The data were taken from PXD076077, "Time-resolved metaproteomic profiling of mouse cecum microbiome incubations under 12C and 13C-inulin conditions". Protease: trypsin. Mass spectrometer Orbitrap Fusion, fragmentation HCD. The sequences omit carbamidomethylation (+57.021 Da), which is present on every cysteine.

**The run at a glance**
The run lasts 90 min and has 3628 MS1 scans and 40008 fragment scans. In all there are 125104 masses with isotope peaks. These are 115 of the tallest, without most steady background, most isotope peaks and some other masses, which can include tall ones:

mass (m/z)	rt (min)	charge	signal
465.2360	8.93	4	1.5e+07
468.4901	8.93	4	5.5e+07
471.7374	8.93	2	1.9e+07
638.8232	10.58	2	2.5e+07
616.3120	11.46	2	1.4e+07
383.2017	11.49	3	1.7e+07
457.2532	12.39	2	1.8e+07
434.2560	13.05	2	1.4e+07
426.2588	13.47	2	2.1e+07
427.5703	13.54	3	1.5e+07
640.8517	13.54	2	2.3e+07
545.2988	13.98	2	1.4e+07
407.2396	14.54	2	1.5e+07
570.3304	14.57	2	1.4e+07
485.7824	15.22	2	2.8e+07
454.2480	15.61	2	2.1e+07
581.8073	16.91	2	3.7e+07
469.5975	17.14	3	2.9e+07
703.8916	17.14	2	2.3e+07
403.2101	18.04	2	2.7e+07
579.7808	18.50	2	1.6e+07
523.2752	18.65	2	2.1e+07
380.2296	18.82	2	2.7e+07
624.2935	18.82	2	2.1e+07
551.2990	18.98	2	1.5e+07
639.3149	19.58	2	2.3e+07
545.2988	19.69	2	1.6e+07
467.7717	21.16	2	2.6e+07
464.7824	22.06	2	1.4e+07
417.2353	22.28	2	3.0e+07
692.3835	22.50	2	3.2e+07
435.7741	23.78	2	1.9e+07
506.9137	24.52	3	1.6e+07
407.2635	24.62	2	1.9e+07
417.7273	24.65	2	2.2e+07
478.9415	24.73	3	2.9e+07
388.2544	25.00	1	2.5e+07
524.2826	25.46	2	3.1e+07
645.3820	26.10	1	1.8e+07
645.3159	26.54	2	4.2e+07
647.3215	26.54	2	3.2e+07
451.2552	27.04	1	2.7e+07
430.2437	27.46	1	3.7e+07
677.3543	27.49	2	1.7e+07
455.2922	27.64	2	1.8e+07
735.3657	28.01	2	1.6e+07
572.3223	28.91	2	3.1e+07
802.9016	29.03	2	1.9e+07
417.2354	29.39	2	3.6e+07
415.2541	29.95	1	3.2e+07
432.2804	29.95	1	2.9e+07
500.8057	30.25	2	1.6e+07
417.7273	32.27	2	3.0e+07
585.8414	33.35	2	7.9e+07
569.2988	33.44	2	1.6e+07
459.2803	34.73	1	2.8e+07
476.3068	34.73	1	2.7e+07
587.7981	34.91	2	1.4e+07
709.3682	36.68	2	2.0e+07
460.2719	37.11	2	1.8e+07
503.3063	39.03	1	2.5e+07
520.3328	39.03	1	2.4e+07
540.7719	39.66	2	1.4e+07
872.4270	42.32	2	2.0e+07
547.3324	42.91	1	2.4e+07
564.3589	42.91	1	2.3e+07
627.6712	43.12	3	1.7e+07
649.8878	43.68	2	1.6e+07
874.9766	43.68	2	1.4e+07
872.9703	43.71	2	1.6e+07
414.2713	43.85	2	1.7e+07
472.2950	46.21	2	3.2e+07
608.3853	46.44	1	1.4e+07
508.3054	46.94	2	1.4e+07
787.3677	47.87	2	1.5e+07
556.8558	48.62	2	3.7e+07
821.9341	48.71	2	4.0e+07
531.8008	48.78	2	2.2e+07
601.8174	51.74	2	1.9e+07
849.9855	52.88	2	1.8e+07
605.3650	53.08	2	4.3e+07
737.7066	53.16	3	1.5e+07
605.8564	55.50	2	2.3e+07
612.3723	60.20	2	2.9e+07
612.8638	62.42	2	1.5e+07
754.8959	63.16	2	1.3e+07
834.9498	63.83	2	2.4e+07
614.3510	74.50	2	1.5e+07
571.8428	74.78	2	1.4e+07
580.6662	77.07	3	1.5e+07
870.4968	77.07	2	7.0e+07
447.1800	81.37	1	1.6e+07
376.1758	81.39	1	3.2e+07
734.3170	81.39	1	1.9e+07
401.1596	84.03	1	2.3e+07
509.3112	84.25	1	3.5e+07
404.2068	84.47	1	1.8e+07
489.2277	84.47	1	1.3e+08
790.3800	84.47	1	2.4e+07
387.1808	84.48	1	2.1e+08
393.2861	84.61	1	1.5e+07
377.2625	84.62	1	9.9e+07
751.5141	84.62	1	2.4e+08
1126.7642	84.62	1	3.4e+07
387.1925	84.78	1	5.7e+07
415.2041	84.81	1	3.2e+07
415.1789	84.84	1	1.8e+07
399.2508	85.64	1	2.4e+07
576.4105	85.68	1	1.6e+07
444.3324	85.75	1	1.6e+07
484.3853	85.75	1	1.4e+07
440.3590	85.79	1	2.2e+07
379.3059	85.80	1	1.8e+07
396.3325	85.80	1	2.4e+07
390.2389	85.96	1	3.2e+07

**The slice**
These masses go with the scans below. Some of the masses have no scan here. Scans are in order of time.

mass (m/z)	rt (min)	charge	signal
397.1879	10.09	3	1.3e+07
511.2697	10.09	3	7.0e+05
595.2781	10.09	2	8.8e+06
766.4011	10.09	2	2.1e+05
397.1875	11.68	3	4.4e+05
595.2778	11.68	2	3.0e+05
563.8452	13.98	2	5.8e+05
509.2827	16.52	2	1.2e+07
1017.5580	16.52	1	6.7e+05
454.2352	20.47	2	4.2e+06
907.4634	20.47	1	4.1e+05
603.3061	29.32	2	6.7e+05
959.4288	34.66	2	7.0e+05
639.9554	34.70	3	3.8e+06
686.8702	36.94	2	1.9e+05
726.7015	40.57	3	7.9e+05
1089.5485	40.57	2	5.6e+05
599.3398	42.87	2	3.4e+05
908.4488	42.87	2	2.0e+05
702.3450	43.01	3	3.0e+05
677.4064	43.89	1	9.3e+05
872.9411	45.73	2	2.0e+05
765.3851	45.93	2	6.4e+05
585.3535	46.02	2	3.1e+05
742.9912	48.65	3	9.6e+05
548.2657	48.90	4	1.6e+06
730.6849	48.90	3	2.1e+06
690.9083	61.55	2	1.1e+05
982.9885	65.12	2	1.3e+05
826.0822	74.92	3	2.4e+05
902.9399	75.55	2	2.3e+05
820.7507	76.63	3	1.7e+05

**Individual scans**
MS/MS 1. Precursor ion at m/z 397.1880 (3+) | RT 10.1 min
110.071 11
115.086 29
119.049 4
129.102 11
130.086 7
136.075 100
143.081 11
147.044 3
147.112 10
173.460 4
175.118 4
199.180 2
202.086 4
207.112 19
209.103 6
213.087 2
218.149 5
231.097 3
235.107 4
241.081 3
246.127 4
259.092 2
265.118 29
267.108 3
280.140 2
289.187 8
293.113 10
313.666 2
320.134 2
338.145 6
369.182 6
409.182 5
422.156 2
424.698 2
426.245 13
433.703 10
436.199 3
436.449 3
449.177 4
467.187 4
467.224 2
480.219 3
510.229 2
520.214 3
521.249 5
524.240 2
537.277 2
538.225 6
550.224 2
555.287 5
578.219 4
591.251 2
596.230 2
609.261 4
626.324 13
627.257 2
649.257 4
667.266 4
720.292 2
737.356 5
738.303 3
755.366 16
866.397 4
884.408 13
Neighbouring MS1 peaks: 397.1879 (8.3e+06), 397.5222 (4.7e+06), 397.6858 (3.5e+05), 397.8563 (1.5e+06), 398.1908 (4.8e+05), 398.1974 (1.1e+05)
ID: AAYEEAEHAAK
Estimated confidence: confident
Matched peaks:
110.07 → immonium H
115.09 → a(2)
129.10 → y(1)-18
130.09 → y(1)-17
136.08 → immonium Y
143.08 → b(2)
147.11 → y(1)
207.11 → int AY-28
209.10 → int HA
218.15 → y(2)
231.10 → int EE-28
235.11 → int AY
241.08 → int EE-18
259.09 → int EE
265.12 → int YE-28
267.11 → int EH
280.14 → int HAA
289.19 → y(3)
293.11 → int YE
313.67 → y(6)^2
320.13 → int AEH-18
338.15 → int AEH
369.18 → y(7)-18^2
409.18 → int AEHA
422.16 → int YEE
426.25 → y(4)
433.70 → y(8)-18^2
467.19 → int EAEH
524.24 → y(9)^2
537.28 → y(5)-18
555.29 → y(5)
626.32 → y(6)
737.36 → y(7)-18
755.37 → y(7)
866.40 → y(8)-18
884.41 → y(8)

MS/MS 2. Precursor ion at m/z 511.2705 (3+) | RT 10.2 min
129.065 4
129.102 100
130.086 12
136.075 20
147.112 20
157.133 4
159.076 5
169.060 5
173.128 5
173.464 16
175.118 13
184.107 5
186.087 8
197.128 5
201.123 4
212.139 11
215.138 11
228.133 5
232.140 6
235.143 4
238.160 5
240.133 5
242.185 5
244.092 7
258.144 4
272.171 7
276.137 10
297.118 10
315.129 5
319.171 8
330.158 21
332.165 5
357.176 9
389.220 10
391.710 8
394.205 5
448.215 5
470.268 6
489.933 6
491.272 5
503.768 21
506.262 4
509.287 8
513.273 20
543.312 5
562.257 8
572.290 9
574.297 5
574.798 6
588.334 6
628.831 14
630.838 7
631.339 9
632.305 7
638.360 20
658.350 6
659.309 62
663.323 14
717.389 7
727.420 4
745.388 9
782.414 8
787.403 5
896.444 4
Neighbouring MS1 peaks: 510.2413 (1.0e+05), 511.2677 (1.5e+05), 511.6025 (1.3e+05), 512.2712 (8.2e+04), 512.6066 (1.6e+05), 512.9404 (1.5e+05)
ID: M(ox)KLNELKPNEGSR
Estimated confidence: confident
Matched peaks:
175.12 → y(1)
212.14 → b(2)-64
276.14 → b(2)
319.17 → y(3)
330.16 → y(6)^2
357.18 → int LNE
389.22 → b(3)
394.21 → y(7)^2
448.22 → y(4)
489.93 → parent-64^3
506.26 → y(9)-18^2
562.26 → y(5)
572.29 → y(10)^2
628.83 → y(11)^2
632.31 → b(5)
659.31 → y(6)
717.39 → a(6)
745.39 → b(6)
787.40 → y(7)

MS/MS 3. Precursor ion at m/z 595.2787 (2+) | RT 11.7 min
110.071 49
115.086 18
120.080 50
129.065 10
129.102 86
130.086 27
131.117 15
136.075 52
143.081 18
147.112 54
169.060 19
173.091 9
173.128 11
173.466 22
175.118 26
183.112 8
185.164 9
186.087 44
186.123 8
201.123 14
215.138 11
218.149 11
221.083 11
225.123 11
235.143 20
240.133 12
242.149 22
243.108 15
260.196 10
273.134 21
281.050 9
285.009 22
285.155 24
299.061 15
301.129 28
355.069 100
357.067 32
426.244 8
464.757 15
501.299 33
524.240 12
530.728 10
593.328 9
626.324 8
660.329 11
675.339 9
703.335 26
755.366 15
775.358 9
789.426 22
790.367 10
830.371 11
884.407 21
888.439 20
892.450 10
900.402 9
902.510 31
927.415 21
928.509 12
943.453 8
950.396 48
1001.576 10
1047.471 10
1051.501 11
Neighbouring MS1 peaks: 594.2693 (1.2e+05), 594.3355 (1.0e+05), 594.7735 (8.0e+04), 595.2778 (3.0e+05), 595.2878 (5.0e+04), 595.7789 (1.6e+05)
The same neutral mass as scan 1, at another charge, but 2 min later. The peaks in common include scan 1's b(2), y(1), y(2), y(4), y(6), y(7), y(8) and y(9)^2.
ID: AAYEEAEHAAK
Estimated confidence: confident
Matched peaks:
110.07 → immonium H
115.09 → a(2)
129.10 → y(1)-18
130.09 → y(1)-17
136.08 → immonium Y
143.08 → b(2)
147.11 → y(1)
201.12 → y(2)-17
218.15 → y(2)
426.24 → y(4)
524.24 → y(9)^2
626.32 → y(6)
755.37 → y(7)
884.41 → y(8)
1047.47 → y(9)

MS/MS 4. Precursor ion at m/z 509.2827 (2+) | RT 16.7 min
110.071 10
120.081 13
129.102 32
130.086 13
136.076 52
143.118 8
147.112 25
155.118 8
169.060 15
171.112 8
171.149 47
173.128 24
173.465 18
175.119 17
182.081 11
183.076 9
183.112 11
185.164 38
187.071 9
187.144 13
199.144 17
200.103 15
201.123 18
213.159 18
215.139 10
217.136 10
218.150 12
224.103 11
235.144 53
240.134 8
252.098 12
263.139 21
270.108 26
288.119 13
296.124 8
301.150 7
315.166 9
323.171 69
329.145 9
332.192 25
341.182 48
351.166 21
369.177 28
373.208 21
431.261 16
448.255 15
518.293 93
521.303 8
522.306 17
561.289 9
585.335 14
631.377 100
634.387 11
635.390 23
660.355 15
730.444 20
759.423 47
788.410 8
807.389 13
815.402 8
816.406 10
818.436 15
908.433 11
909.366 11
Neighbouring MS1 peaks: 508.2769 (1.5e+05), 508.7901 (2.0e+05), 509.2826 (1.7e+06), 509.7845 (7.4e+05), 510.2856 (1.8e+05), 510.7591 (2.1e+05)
ID: EGTVLSVNAK
Estimated confidence: confident
Matched peaks:
129.10 → y(1)-18
130.09 → y(1)-17
147.11 → y(1)
169.06 → b(2)-18
187.07 → b(2)
201.12 → y(2)-17
218.15 → y(2)
270.11 → b(3)-18
288.12 → b(3)
301.15 → int SVN
315.17 → y(3)-17
332.19 → y(3)
369.18 → b(4)-18
431.26 → y(4)
518.29 → y(5)
631.38 → y(6)
730.44 → y(7)

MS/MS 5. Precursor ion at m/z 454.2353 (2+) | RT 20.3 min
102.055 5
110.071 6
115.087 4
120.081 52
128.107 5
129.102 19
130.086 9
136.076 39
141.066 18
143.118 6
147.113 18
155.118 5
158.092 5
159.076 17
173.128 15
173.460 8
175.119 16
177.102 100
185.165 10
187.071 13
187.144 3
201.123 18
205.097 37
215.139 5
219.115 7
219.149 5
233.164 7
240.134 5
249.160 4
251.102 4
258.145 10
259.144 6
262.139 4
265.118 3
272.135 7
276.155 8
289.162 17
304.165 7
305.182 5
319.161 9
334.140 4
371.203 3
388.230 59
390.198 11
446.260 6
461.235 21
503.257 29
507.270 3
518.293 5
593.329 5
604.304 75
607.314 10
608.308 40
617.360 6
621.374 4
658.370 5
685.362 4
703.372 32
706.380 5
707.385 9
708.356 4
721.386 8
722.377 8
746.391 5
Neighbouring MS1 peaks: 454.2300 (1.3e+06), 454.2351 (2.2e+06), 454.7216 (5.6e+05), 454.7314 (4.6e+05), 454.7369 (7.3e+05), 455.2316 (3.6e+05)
ID: GFVTDVGGR
Estimated confidence: confident
Matched peaks:
120.08 → immonium F
158.09 → y(1)-17
173.13 → int VT-28
175.12 → y(1)
177.10 → a(2)
201.12 → int VT
205.10 → b(2)
272.14 → y(3)-17
289.16 → y(3)
304.17 → b(3)
371.20 → y(4)-17
388.23 → y(4)
503.26 → y(5)
604.30 → y(6)
685.36 → y(7)-18
703.37 → y(7)

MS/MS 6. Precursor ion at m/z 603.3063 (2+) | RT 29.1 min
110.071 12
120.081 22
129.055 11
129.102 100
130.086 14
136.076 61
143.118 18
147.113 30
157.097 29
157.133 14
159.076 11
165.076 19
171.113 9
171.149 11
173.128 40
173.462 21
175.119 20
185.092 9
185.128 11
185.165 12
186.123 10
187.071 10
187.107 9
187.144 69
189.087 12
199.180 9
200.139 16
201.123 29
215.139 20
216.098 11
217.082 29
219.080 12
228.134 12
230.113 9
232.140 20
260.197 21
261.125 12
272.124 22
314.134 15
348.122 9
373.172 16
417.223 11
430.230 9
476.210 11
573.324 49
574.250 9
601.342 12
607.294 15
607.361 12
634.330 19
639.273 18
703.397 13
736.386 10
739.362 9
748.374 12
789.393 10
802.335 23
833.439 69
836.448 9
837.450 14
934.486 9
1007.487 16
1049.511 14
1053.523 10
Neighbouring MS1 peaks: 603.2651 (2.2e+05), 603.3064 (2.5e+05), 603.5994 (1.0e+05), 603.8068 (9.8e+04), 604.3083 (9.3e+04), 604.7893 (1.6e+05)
ID: GVDTPYPTDIK
Estimated confidence: confident
Matched peaks:
129.10 → a(2)
130.09 → y(1)-17
136.08 → immonium Y
147.11 → y(1)
157.10 → b(2)
260.20 → y(2)
272.12 → b(3)
314.13 → int DTP
373.17 → b(4)
417.22 → y(7)^2
573.32 → y(5)
574.25 → int PYPTD
736.39 → y(6)
833.44 → y(7)
934.49 → y(8)
1049.51 → y(9)

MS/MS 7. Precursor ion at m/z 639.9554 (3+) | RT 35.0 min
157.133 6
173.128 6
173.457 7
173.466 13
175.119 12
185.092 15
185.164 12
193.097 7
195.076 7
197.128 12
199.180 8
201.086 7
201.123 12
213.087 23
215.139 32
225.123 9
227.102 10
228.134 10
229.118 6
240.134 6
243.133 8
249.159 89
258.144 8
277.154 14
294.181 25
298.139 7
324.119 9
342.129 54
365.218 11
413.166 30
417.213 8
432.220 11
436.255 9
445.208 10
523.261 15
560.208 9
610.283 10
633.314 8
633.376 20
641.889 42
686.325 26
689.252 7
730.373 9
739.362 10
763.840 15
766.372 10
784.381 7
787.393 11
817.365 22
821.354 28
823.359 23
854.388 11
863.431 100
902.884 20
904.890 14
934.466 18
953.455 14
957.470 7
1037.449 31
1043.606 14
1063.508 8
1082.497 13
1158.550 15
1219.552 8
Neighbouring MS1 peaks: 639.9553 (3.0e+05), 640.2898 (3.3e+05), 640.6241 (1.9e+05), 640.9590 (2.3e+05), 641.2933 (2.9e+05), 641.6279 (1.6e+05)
ID: LYDGSYHEVDSSEAAFK
Estimated confidence: confident
Matched peaks:
249.16 → a(2)
277.15 → b(2)
294.18 → y(2)
365.22 → y(3)
436.26 → y(4)
610.28 → y(11)^2
739.36 → y(7)
763.84 → y(14)^2
821.35 → y(15)^2
854.39 → y(8)
902.88 → y(16)^2
953.46 → y(9)
1082.50 → y(10)
1219.55 → y(11)

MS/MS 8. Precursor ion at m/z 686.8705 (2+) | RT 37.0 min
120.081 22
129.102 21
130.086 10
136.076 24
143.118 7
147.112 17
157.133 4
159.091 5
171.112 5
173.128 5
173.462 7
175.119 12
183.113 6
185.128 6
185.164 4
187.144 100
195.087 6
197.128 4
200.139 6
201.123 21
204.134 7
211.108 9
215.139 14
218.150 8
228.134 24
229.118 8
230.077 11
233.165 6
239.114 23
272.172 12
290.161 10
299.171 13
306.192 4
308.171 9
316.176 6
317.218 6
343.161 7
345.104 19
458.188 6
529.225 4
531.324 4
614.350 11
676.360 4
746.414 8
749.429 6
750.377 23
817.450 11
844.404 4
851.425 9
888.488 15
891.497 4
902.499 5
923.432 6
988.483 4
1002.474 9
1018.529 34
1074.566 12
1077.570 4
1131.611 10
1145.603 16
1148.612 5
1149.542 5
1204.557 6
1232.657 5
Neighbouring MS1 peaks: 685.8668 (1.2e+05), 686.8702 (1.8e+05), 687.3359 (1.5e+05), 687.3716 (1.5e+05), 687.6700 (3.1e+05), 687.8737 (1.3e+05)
ID: VQAWAASQLAATR
Estimated confidence: confident
Matched peaks:
159.09 → immonium W
175.12 → y(1)
200.14 → a(2)
211.11 → b(2)-17
228.13 → b(2)
299.17 → b(3)
531.32 → y(5)
746.41 → y(7)
817.45 → y(8)
888.49 → y(9)
1074.57 → y(10)
1145.60 → y(11)
Likely co-fragmented peptide: TIDNDLALTDHTPGYGSAAK, 3+, precursor 687.34. Ions: y(1) 147.11, b(2) 215.14, y(2) 218.15, y(8) 750.38, y(9) 851.43, y(10) 988.48, y(12) 1204.56

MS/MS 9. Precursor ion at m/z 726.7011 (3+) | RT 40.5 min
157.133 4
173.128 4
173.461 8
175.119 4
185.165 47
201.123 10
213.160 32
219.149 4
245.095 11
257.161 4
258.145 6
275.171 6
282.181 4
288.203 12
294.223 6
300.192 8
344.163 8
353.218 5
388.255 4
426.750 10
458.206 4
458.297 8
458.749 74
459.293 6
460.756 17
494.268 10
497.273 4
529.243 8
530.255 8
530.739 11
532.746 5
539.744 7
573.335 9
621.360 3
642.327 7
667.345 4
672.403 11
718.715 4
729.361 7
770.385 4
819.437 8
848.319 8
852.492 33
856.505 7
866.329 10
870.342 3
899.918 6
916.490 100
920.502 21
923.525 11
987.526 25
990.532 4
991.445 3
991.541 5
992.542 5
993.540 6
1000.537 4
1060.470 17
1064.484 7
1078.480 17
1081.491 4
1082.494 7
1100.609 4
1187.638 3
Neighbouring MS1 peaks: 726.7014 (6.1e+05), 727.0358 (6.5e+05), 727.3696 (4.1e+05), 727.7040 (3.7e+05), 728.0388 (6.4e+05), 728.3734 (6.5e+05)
ID: IVSAGSCTTNSLAPM(ox)VNALQK
Estimated confidence: confident
Matched peaks:
173.13 → int SL-28
185.17 → a(2)
201.12 → int SL
213.16 → b(2)
245.10 → int PM(ox)
257.16 → y(2)-18
258.15 → y(2)-17
275.17 → y(2)
282.18 → b(3)-18
300.19 → b(3)
344.16 → int PM(ox)V
353.22 → b(4)-18
388.26 → y(3)
426.75 → y(8)-64^2
458.21 → int PM(ox)VN
458.75 → y(8)^2
459.29 → y(4)
494.27 → y(9)^2
497.27 → b(6)-18
529.24 → int PM(ox)VNA
573.34 → y(5)
642.33 → int PM(ox)VNAL
672.40 → y(6)
819.44 → y(7)
852.49 → y(8)-64
916.49 → y(8)
923.53 → y(9)-64
987.53 → y(9)
991.45 → b(10)
1060.47 → b(11)-18
1078.48 → b(11)
1100.61 → y(10)
1187.64 → y(11)

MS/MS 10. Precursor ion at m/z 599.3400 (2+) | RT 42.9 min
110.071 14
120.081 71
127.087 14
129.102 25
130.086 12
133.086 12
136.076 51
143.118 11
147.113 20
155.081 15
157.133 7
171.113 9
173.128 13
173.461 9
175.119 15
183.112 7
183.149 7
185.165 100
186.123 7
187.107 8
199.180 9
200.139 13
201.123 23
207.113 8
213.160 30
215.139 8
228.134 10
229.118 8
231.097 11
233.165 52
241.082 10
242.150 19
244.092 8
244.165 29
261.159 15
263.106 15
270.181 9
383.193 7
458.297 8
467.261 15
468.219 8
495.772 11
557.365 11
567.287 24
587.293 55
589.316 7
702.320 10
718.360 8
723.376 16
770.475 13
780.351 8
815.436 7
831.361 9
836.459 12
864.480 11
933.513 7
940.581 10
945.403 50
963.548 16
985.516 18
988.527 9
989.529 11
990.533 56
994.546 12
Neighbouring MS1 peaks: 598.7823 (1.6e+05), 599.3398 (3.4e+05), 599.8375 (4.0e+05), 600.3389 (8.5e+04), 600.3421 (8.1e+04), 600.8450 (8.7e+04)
ID: LVGPIEDVVEK
Estimated confidence: confident
Matched peaks:
129.10 → y(1)-18
130.09 → y(1)-17
147.11 → y(1)
185.17 → a(2)
213.16 → b(2)
270.18 → b(3)
589.32 → y(5)
718.36 → y(6)
985.52 → y(9)

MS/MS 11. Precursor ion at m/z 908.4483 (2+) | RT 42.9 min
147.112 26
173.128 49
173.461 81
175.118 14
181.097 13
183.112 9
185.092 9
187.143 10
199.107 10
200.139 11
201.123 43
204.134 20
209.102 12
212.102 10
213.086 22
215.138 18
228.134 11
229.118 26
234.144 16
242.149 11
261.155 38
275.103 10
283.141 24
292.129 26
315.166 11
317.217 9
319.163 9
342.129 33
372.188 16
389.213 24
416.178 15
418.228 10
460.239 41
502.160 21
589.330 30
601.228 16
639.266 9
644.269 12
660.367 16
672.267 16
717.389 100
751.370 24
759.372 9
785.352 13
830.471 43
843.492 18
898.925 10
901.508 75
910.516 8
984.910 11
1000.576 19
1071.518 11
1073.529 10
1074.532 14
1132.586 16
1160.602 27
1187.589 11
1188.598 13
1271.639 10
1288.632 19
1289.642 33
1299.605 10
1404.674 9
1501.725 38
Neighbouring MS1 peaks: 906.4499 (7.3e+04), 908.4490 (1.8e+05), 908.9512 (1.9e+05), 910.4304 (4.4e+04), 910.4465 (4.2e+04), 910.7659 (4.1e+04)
ID: SLNPDECVALGASIQGGK
Estimated confidence: possible
Lower-ranked matches: SLNPDECVAIGASIQGGK (possible)
Mass alone cannot separate the I and L versions.
Matched peaks for the first candidate:
147.11 → y(1)
173.13 → a(2)
183.11 → b(2)-18
185.09 → int PD-28
200.14 → int LN-28
201.12 → b(2)
204.13 → y(2)
212.10 → int NP
213.09 → int PD
228.13 → int LN
242.15 → int IQ
261.16 → y(3)
315.17 → b(3)
342.13 → int PDE
372.19 → y(4)-17
389.21 → y(4)
502.16 → int PDEC
589.33 → y(6)
601.23 → int PDECV
639.27 → b(6)-17
660.37 → y(7)
672.27 → int PDECVA
717.39 → y(8)
751.37 → y(15)^2
830.47 → y(9)
901.51 → y(10)
1000.58 → y(11)
1160.60 → y(12)
1271.64 → y(13)-18
1289.64 → y(13)
1404.67 → y(14)
1501.73 → y(15)

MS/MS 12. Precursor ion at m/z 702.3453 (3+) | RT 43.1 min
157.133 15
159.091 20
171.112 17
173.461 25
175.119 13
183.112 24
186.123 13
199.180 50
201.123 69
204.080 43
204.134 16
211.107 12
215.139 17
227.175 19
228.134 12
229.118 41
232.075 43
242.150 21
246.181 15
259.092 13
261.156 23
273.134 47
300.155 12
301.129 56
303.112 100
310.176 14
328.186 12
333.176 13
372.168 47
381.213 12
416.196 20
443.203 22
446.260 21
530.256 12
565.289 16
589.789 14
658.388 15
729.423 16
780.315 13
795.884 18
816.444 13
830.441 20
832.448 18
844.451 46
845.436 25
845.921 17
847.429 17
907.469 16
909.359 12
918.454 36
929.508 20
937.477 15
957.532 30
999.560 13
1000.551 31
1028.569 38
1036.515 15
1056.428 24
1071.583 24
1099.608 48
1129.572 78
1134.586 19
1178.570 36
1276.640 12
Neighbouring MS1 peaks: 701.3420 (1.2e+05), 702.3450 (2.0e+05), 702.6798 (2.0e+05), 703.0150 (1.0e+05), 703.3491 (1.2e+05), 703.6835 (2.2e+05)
ID: CAAIVAENFPEAEKEGLEK
Estimated confidence: probable
Matched peaks:
204.08 → a(2)
232.08 → b(2)
300.16 → int VAE
303.11 → b(3)
416.20 → b(4)
446.26 → y(4)
565.29 → y(10)^2
795.88 → y(14)^2
832.45 → y(7)
937.48 → y(17)^2
1129.57 → y(10)
1276.64 → y(11)

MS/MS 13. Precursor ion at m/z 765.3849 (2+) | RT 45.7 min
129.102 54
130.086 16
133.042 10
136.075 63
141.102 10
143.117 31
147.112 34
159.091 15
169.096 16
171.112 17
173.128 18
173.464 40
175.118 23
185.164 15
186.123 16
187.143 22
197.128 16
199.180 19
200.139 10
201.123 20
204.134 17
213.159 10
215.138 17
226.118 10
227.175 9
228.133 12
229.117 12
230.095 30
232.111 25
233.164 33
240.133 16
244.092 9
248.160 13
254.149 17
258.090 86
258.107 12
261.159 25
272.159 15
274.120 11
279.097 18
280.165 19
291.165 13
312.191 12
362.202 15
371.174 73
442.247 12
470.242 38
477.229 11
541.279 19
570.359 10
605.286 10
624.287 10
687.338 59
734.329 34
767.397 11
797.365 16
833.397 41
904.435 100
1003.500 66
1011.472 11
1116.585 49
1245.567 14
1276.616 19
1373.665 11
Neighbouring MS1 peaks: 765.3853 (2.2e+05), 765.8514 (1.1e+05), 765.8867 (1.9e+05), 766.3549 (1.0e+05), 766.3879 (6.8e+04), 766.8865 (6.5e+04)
ID: GVPCIVAVEQDASGK
Estimated confidence: confident
Matched peaks:
129.10 → a(2)
130.09 → y(1)-17
133.04 → immonium C(cam)
147.11 → y(1)
186.12 → y(2)-18
204.13 → y(2)
254.15 → b(3)
291.17 → y(3)
362.20 → y(4)
371.17 → int PCI
470.24 → int VPCI
477.23 → y(5)
541.28 → int PCIVA
605.29 → y(6)
687.34 → y(13)^2
734.33 → y(7)
833.40 → y(8)
904.44 → y(9)
1003.50 → y(10)
1116.59 → y(11)
1276.62 → y(12)
1373.67 → y(13)

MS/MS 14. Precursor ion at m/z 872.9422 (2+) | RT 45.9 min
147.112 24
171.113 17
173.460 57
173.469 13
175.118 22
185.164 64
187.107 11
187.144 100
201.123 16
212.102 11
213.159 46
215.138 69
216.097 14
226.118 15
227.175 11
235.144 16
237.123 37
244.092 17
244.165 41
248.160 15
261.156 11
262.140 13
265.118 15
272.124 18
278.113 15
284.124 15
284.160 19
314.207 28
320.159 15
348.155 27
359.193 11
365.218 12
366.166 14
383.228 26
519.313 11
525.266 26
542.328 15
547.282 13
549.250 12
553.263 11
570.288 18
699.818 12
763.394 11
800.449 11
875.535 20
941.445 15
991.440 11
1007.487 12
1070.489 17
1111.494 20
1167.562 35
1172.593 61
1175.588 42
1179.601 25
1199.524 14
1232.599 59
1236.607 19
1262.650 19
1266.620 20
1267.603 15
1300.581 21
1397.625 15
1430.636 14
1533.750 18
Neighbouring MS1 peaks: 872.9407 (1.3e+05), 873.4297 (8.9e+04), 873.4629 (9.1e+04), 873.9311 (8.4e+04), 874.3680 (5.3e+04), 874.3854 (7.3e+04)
ID: TYTLVTNEYLATGGNK
Estimated confidence: probable
Matched peaks:
147.11 → y(1)
237.12 → a(2)
261.16 → y(2)
265.12 → b(2)
348.16 → b(3)-18
366.17 → b(3)
547.28 → y(6)
1167.56 → y(11)
1266.62 → y(12)

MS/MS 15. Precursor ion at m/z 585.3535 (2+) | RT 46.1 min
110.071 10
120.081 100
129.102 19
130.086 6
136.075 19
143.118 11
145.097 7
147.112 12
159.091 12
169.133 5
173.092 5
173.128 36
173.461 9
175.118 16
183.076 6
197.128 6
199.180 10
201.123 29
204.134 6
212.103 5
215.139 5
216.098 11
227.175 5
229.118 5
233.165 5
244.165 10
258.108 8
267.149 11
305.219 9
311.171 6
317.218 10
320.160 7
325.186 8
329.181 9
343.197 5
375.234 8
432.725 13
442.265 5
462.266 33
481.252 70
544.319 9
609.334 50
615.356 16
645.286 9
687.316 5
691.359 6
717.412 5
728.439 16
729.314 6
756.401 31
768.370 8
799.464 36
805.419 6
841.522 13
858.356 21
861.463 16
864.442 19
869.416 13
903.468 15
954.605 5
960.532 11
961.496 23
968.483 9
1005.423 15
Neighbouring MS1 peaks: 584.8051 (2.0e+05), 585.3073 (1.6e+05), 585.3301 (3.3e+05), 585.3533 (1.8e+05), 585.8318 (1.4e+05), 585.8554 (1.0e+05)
ID: NTLLIAGLQAR
Estimated confidence: probable
Matched peaks:
175.12 → y(1)
216.10 → b(2)
311.17 → b(3)-18
329.18 → b(3)
442.27 → b(4)
544.32 → y(5)
615.36 → y(6)
728.44 → y(7)
841.52 → y(8)
954.61 → y(9)

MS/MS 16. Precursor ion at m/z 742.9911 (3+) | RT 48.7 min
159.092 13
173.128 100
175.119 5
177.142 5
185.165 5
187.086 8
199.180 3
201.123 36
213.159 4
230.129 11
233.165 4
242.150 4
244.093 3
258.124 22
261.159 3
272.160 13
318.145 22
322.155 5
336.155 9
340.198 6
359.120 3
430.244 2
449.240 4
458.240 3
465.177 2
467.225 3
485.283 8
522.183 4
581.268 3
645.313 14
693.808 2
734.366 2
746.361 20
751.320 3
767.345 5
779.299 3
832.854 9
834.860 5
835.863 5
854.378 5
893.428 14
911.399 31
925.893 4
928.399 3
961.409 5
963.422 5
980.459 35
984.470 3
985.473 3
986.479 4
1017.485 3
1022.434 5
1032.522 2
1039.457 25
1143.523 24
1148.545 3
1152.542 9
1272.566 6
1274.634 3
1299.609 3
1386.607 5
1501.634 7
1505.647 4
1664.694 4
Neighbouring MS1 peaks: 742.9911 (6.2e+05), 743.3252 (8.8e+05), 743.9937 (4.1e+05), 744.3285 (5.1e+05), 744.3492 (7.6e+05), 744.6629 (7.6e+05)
ID: unassigned

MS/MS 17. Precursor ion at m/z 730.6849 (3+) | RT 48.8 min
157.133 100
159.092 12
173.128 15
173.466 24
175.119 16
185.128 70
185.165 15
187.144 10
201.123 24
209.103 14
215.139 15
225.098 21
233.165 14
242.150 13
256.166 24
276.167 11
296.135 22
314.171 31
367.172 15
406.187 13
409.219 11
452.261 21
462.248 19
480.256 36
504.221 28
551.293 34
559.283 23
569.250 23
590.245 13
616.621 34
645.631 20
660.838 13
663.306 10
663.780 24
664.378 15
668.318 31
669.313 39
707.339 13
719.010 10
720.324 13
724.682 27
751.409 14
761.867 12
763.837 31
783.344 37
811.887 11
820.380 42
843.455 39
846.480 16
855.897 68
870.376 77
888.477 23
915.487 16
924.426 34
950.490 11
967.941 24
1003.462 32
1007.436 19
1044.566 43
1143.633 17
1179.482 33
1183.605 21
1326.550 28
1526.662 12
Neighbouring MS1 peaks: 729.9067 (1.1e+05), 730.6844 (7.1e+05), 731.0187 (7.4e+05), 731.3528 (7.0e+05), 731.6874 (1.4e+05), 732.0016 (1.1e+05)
ID: AIASHALSIFGDHSDVYACR
Estimated confidence: confident
Matched peaks:
157.13 → a(2)
173.13 → int LS-28
175.12 → y(1)
185.13 → b(2)
201.12 → int LS
209.10 → int HA
225.10 → int SH
256.17 → b(3)
296.14 → int ASH
367.17 → int ASHA
406.19 → y(3)
409.22 → int IASH
452.26 → a(5)
462.25 → b(5)-18
480.26 → b(5)
504.22 → y(8)^2
551.29 → b(6)
569.25 → y(4)
590.25 → y(10)^2
645.63 → y(17)^3
660.84 → b(13)^2
663.78 → y(11)^2
664.38 → b(7)
668.32 → y(5)
669.31 → y(18)^3
720.32 → y(12)^2
724.68 → parent-18^3
751.41 → b(8)
761.87 → b(15)^2
763.84 → y(13)^2
783.34 → y(6)
820.38 → y(14)^2
846.48 → b(9)-18
855.90 → y(15)^2
870.38 → y(7)
924.43 → y(16)^2
967.94 → y(17)^2
1003.46 → y(18)^2
1007.44 → y(8)
1179.48 → y(10)
1183.61 → b(12)
1326.55 → y(11)
1526.66 → y(13)

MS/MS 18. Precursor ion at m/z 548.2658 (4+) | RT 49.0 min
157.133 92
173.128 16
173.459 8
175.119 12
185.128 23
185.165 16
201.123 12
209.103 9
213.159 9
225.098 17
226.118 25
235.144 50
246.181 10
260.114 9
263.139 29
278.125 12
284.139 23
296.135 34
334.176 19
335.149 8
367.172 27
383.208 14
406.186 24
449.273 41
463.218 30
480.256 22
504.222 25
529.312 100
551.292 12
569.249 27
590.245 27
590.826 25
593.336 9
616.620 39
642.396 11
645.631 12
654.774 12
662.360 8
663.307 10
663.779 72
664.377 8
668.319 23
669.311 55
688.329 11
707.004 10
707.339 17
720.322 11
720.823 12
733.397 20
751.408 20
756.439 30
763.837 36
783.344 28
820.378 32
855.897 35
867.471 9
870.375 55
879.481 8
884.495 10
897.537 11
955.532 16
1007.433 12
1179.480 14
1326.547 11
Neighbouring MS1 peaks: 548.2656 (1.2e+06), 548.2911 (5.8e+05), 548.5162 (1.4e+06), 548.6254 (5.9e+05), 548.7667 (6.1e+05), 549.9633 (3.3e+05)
The same neutral mass as scan 17, in a different charge state and at about the same time. The peaks in common include scan 17's y(11), y(11)^2, y(12)^2, y(13)^2, y(14)^2, y(15)^2, y(17)^3 and y(18)^3.
ID: AIASHALSIFGDHSDVYACR
Estimated confidence: confident
Matched peaks:
157.13 → a(2)
173.13 → int LS-28
175.12 → y(1)
185.13 → b(2)
201.12 → int LS
209.10 → int HA
225.10 → int SH
278.13 → int ASH-18
296.14 → int ASH
335.15 → y(2)
367.17 → int ASHA
406.19 → y(3)
480.26 → b(5)
504.22 → y(8)^2
551.29 → b(6)
569.25 → y(4)
590.25 → y(10)^2
616.62 → y(16)^3
645.63 → y(17)^3
654.77 → y(11)-18^2
663.78 → y(11)^2
664.38 → b(7)
668.32 → y(5)
669.31 → y(18)^3
707.00 → y(19)^3
707.34 → y(19)^3+i
720.32 → y(12)^2
720.82 → y(12)^2+i
733.40 → b(8)-18
751.41 → b(8)
763.84 → y(13)^2
783.34 → y(6)
820.38 → y(14)^2
855.90 → y(15)^2
870.38 → y(7)
1007.43 → y(8)
1179.48 → y(10)
1326.55 → y(11)
Likely co-fragmented peptide: VYAEPQAQNIPWVK, 3+, precursor 548.29. Ions: y(2) 246.18, b(2) 263.14, b(3) 334.18, b(4) 463.22, y(4) 529.31, y(5) 642.40, b(6) 688.33, y(6) 756.44, y(7) 884.50, y(8) 955.53

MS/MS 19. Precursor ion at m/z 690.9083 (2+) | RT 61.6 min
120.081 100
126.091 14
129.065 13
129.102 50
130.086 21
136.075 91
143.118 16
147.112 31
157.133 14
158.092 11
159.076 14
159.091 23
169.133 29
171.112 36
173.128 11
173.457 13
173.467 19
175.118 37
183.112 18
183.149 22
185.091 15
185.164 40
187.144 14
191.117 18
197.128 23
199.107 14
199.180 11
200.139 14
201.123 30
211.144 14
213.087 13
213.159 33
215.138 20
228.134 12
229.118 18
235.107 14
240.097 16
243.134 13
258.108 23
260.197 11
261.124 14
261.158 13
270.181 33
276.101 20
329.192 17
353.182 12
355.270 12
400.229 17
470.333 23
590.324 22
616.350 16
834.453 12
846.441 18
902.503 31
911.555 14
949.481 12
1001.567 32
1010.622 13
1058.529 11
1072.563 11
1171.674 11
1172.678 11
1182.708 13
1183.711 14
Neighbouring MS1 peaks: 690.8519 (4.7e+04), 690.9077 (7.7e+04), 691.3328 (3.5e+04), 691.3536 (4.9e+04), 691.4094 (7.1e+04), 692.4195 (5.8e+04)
ID: EQLVELAQPLLK
Estimated confidence: probable
Matched peaks:
129.10 → y(1)-18
130.09 → y(1)-17
147.11 → y(1)
240.10 → b(2)-18
258.11 → b(2)
260.20 → y(2)
353.18 → b(3)-18
355.27 → y(3)-18
470.33 → y(4)
911.56 → y(8)
1010.62 → y(9)

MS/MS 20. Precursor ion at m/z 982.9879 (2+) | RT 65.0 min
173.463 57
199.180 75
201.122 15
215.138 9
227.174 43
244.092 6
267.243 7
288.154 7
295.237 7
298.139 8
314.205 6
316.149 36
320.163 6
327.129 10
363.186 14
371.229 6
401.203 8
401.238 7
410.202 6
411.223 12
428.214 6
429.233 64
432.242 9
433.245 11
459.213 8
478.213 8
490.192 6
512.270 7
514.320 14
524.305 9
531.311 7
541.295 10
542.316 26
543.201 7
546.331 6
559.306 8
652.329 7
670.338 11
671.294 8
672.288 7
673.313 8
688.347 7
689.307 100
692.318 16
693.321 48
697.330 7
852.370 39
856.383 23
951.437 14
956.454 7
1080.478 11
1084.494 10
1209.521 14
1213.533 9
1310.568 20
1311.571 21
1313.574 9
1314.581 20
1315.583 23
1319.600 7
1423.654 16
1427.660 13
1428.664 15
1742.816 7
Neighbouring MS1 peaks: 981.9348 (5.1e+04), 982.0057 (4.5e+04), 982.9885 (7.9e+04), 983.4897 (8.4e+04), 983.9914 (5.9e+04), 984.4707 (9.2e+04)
ID: LISDILTEEVYPNDSEK
Estimated confidence: confident
Matched peaks:
199.18 → a(2)
201.12 → int IS
215.14 → int LT
227.17 → b(2)
298.14 → int ISD-18
314.21 → b(3)
316.15 → int ISD
327.13 → int PND
363.19 → y(3)
401.24 → a(4)
411.22 → b(4)-18
429.23 → b(4)
478.21 → y(4)
490.19 → int YPND
514.32 → a(5)
524.31 → b(5)-18
542.32 → b(5)
543.20 → int PNDSE
671.29 → y(6)-18
689.31 → y(6)
852.37 → y(7)
951.44 → y(8)
1080.48 → y(9)
1209.52 → y(10)
1310.57 → y(11)
1311.57 → y(11)+i
1423.65 → y(12)

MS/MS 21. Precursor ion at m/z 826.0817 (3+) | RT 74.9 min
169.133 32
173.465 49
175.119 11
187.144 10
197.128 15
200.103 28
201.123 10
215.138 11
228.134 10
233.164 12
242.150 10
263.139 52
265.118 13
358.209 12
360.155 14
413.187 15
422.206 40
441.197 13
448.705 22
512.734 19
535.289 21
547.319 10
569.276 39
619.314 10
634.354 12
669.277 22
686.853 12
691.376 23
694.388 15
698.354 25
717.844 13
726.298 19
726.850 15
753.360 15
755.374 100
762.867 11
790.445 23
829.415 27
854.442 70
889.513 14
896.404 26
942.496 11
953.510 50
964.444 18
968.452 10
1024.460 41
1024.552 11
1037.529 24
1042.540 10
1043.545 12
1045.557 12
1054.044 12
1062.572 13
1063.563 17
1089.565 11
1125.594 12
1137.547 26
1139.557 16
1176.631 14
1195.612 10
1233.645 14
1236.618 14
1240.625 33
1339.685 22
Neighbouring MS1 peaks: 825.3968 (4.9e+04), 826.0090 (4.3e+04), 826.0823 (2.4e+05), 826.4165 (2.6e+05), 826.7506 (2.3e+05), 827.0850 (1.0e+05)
ID: AHCSNVGVAQLVDTAVVGYLM(ox)QK
Estimated confidence: confident
Matched peaks:
200.10 → int AQ
228.13 → int GVA
242.15 → int QL
358.21 → y(3)-64
413.19 → b(8)^2
422.21 → y(3)
448.71 → b(9)^2
512.73 → b(10)^2
535.29 → y(4)
569.28 → b(11)^2
634.35 → y(5)-64
669.28 → b(6)
691.38 → y(6)-64
698.35 → y(5)
717.84 → b(14)-18^2
726.30 → b(7)
726.85 → b(14)^2
753.36 → b(15)-18^2
755.37 → y(6)
790.45 → y(7)-64
854.44 → y(7)
889.51 → y(8)-64
896.40 → b(9)
953.51 → y(8)
1024.46 → b(10)
1024.55 → y(9)
1045.56 → y(20)-18^2
1125.59 → y(10)
1137.55 → b(11)
1176.63 → y(11)-64
1236.62 → b(12)
1240.63 → y(11)
1339.69 → y(12)

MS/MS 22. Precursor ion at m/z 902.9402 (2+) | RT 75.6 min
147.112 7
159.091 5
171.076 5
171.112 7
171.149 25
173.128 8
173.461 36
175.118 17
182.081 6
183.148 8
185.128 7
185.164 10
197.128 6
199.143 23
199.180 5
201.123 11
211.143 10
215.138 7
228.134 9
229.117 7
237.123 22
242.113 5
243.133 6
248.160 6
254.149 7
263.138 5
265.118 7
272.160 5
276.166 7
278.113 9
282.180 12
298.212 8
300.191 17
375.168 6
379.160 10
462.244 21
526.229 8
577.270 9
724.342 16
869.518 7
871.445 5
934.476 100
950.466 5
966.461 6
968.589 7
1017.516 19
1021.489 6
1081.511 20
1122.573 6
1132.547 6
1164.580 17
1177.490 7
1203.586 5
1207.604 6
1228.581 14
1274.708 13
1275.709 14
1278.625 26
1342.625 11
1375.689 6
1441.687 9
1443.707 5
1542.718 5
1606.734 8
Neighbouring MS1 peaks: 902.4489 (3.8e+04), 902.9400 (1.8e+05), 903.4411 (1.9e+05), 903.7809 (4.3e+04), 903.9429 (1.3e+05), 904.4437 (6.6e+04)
ID: VVTYNFM(ox)PIFDWTR
Estimated confidence: confident
Matched peaks:
159.09 → immonium W
171.15 → a(2)
173.13 → int VT-28
175.12 → y(1)
183.15 → int PI-28
199.14 → b(2)
201.12 → int VT
211.14 → int PI
237.12 → int TY-28
265.12 → int TY
276.17 → y(2)
278.11 → int YN
282.18 → b(3)-18
300.19 → b(3)
379.16 → int TYN
462.24 → y(3)
526.23 → int TYNF
577.27 → y(4)
724.34 → y(5)
934.48 → y(7)
1017.52 → y(8)-64
1081.51 → y(8)
1164.58 → y(9)-64
1228.58 → y(9)
1278.63 → y(10)-64
1342.63 → y(10)
1441.69 → y(11)-64
1606.73 → y(12)

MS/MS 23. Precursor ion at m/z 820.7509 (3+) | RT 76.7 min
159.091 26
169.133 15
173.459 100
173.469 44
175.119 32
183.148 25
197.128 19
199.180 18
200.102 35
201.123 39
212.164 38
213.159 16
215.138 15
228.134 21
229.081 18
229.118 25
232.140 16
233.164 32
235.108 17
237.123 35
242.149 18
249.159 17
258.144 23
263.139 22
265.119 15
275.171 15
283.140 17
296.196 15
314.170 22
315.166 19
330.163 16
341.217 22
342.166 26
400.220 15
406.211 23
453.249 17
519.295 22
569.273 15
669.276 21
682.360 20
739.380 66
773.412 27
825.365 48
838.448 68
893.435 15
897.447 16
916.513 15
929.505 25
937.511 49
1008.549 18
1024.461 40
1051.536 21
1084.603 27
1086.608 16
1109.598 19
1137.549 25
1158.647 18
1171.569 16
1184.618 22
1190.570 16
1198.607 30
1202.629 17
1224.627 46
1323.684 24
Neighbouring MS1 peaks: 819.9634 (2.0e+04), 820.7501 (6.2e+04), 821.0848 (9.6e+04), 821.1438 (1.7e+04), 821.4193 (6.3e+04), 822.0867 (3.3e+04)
Compared with scan 21, this peptide measures about 15.99 Da lighter. Shared peaks include scan 21's b(6), b(10), b(11) and b(11)^2. Moved by the same mass: that scan's y(3) to 406.21, y(4) to 519.30, y(5) to 682.36, y(6) to 739.38, y(7) to 838.45.
ID: AHCSNVGVAQLVDTAVVGYLMQK
Estimated confidence: confident
Matched peaks:
228.13 → int GVA
258.14 → y(2)-17
275.17 → y(2)
341.22 → int QLV
406.21 → y(3)
519.30 → y(4)
569.27 → b(11)^2
669.28 → b(6)
682.36 → y(5)
739.38 → y(6)
825.37 → b(8)
838.45 → y(7)
937.51 → y(8)
1008.55 → y(9)
1024.46 → b(10)
1109.60 → y(10)
1137.55 → b(11)
1224.63 → y(11)
1323.68 → y(12)

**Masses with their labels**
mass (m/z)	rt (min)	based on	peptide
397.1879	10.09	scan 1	AAYEEAEHAAK
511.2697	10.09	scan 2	M(ox)KLNELKPNEGSR
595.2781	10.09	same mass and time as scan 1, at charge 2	AAYEEAEHAAK
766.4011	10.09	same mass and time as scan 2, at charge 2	M(ox)KLNELKPNEGSR
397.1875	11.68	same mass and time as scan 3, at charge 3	AAYEEAEHAAK
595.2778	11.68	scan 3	AAYEEAEHAAK
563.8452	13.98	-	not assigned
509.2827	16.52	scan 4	EGTVLSVNAK
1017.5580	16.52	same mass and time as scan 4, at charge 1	EGTVLSVNAK
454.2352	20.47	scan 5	GFVTDVGGR
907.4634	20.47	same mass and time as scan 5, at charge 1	GFVTDVGGR
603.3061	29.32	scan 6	GVDTPYPTDIK
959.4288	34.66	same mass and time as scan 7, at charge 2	LYDGSYHEVDSSEAAFK
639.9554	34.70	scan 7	LYDGSYHEVDSSEAAFK
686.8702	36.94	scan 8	VQAWAASQLAATR
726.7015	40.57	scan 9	IVSAGSCTTNSLAPM(ox)VNALQK
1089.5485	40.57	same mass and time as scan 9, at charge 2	IVSAGSCTTNSLAPM(ox)VNALQK
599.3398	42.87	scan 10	LVGPIEDVVEK
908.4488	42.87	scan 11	SLNPDECVALGASIQGGK (I or L uncertain)
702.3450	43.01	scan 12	CAAIVAENFPEAEKEGLEK
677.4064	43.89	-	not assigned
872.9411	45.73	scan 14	TYTLVTNEYLATGGNK
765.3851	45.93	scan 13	GVPCIVAVEQDASGK
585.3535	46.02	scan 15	NTLLIAGLQAR
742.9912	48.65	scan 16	not assigned
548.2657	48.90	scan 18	AIASHALSIFGDHSDVYACR
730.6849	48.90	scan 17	AIASHALSIFGDHSDVYACR
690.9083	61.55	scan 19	EQLVELAQPLLK
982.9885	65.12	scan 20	LISDILTEEVYPNDSEK
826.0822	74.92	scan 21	AHCSNVGVAQLVDTAVVGYLM(ox)QK
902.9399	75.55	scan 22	VVTYNFM(ox)PIFDWTR
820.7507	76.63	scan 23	AHCSNVGVAQLVDTAVVGYLMQK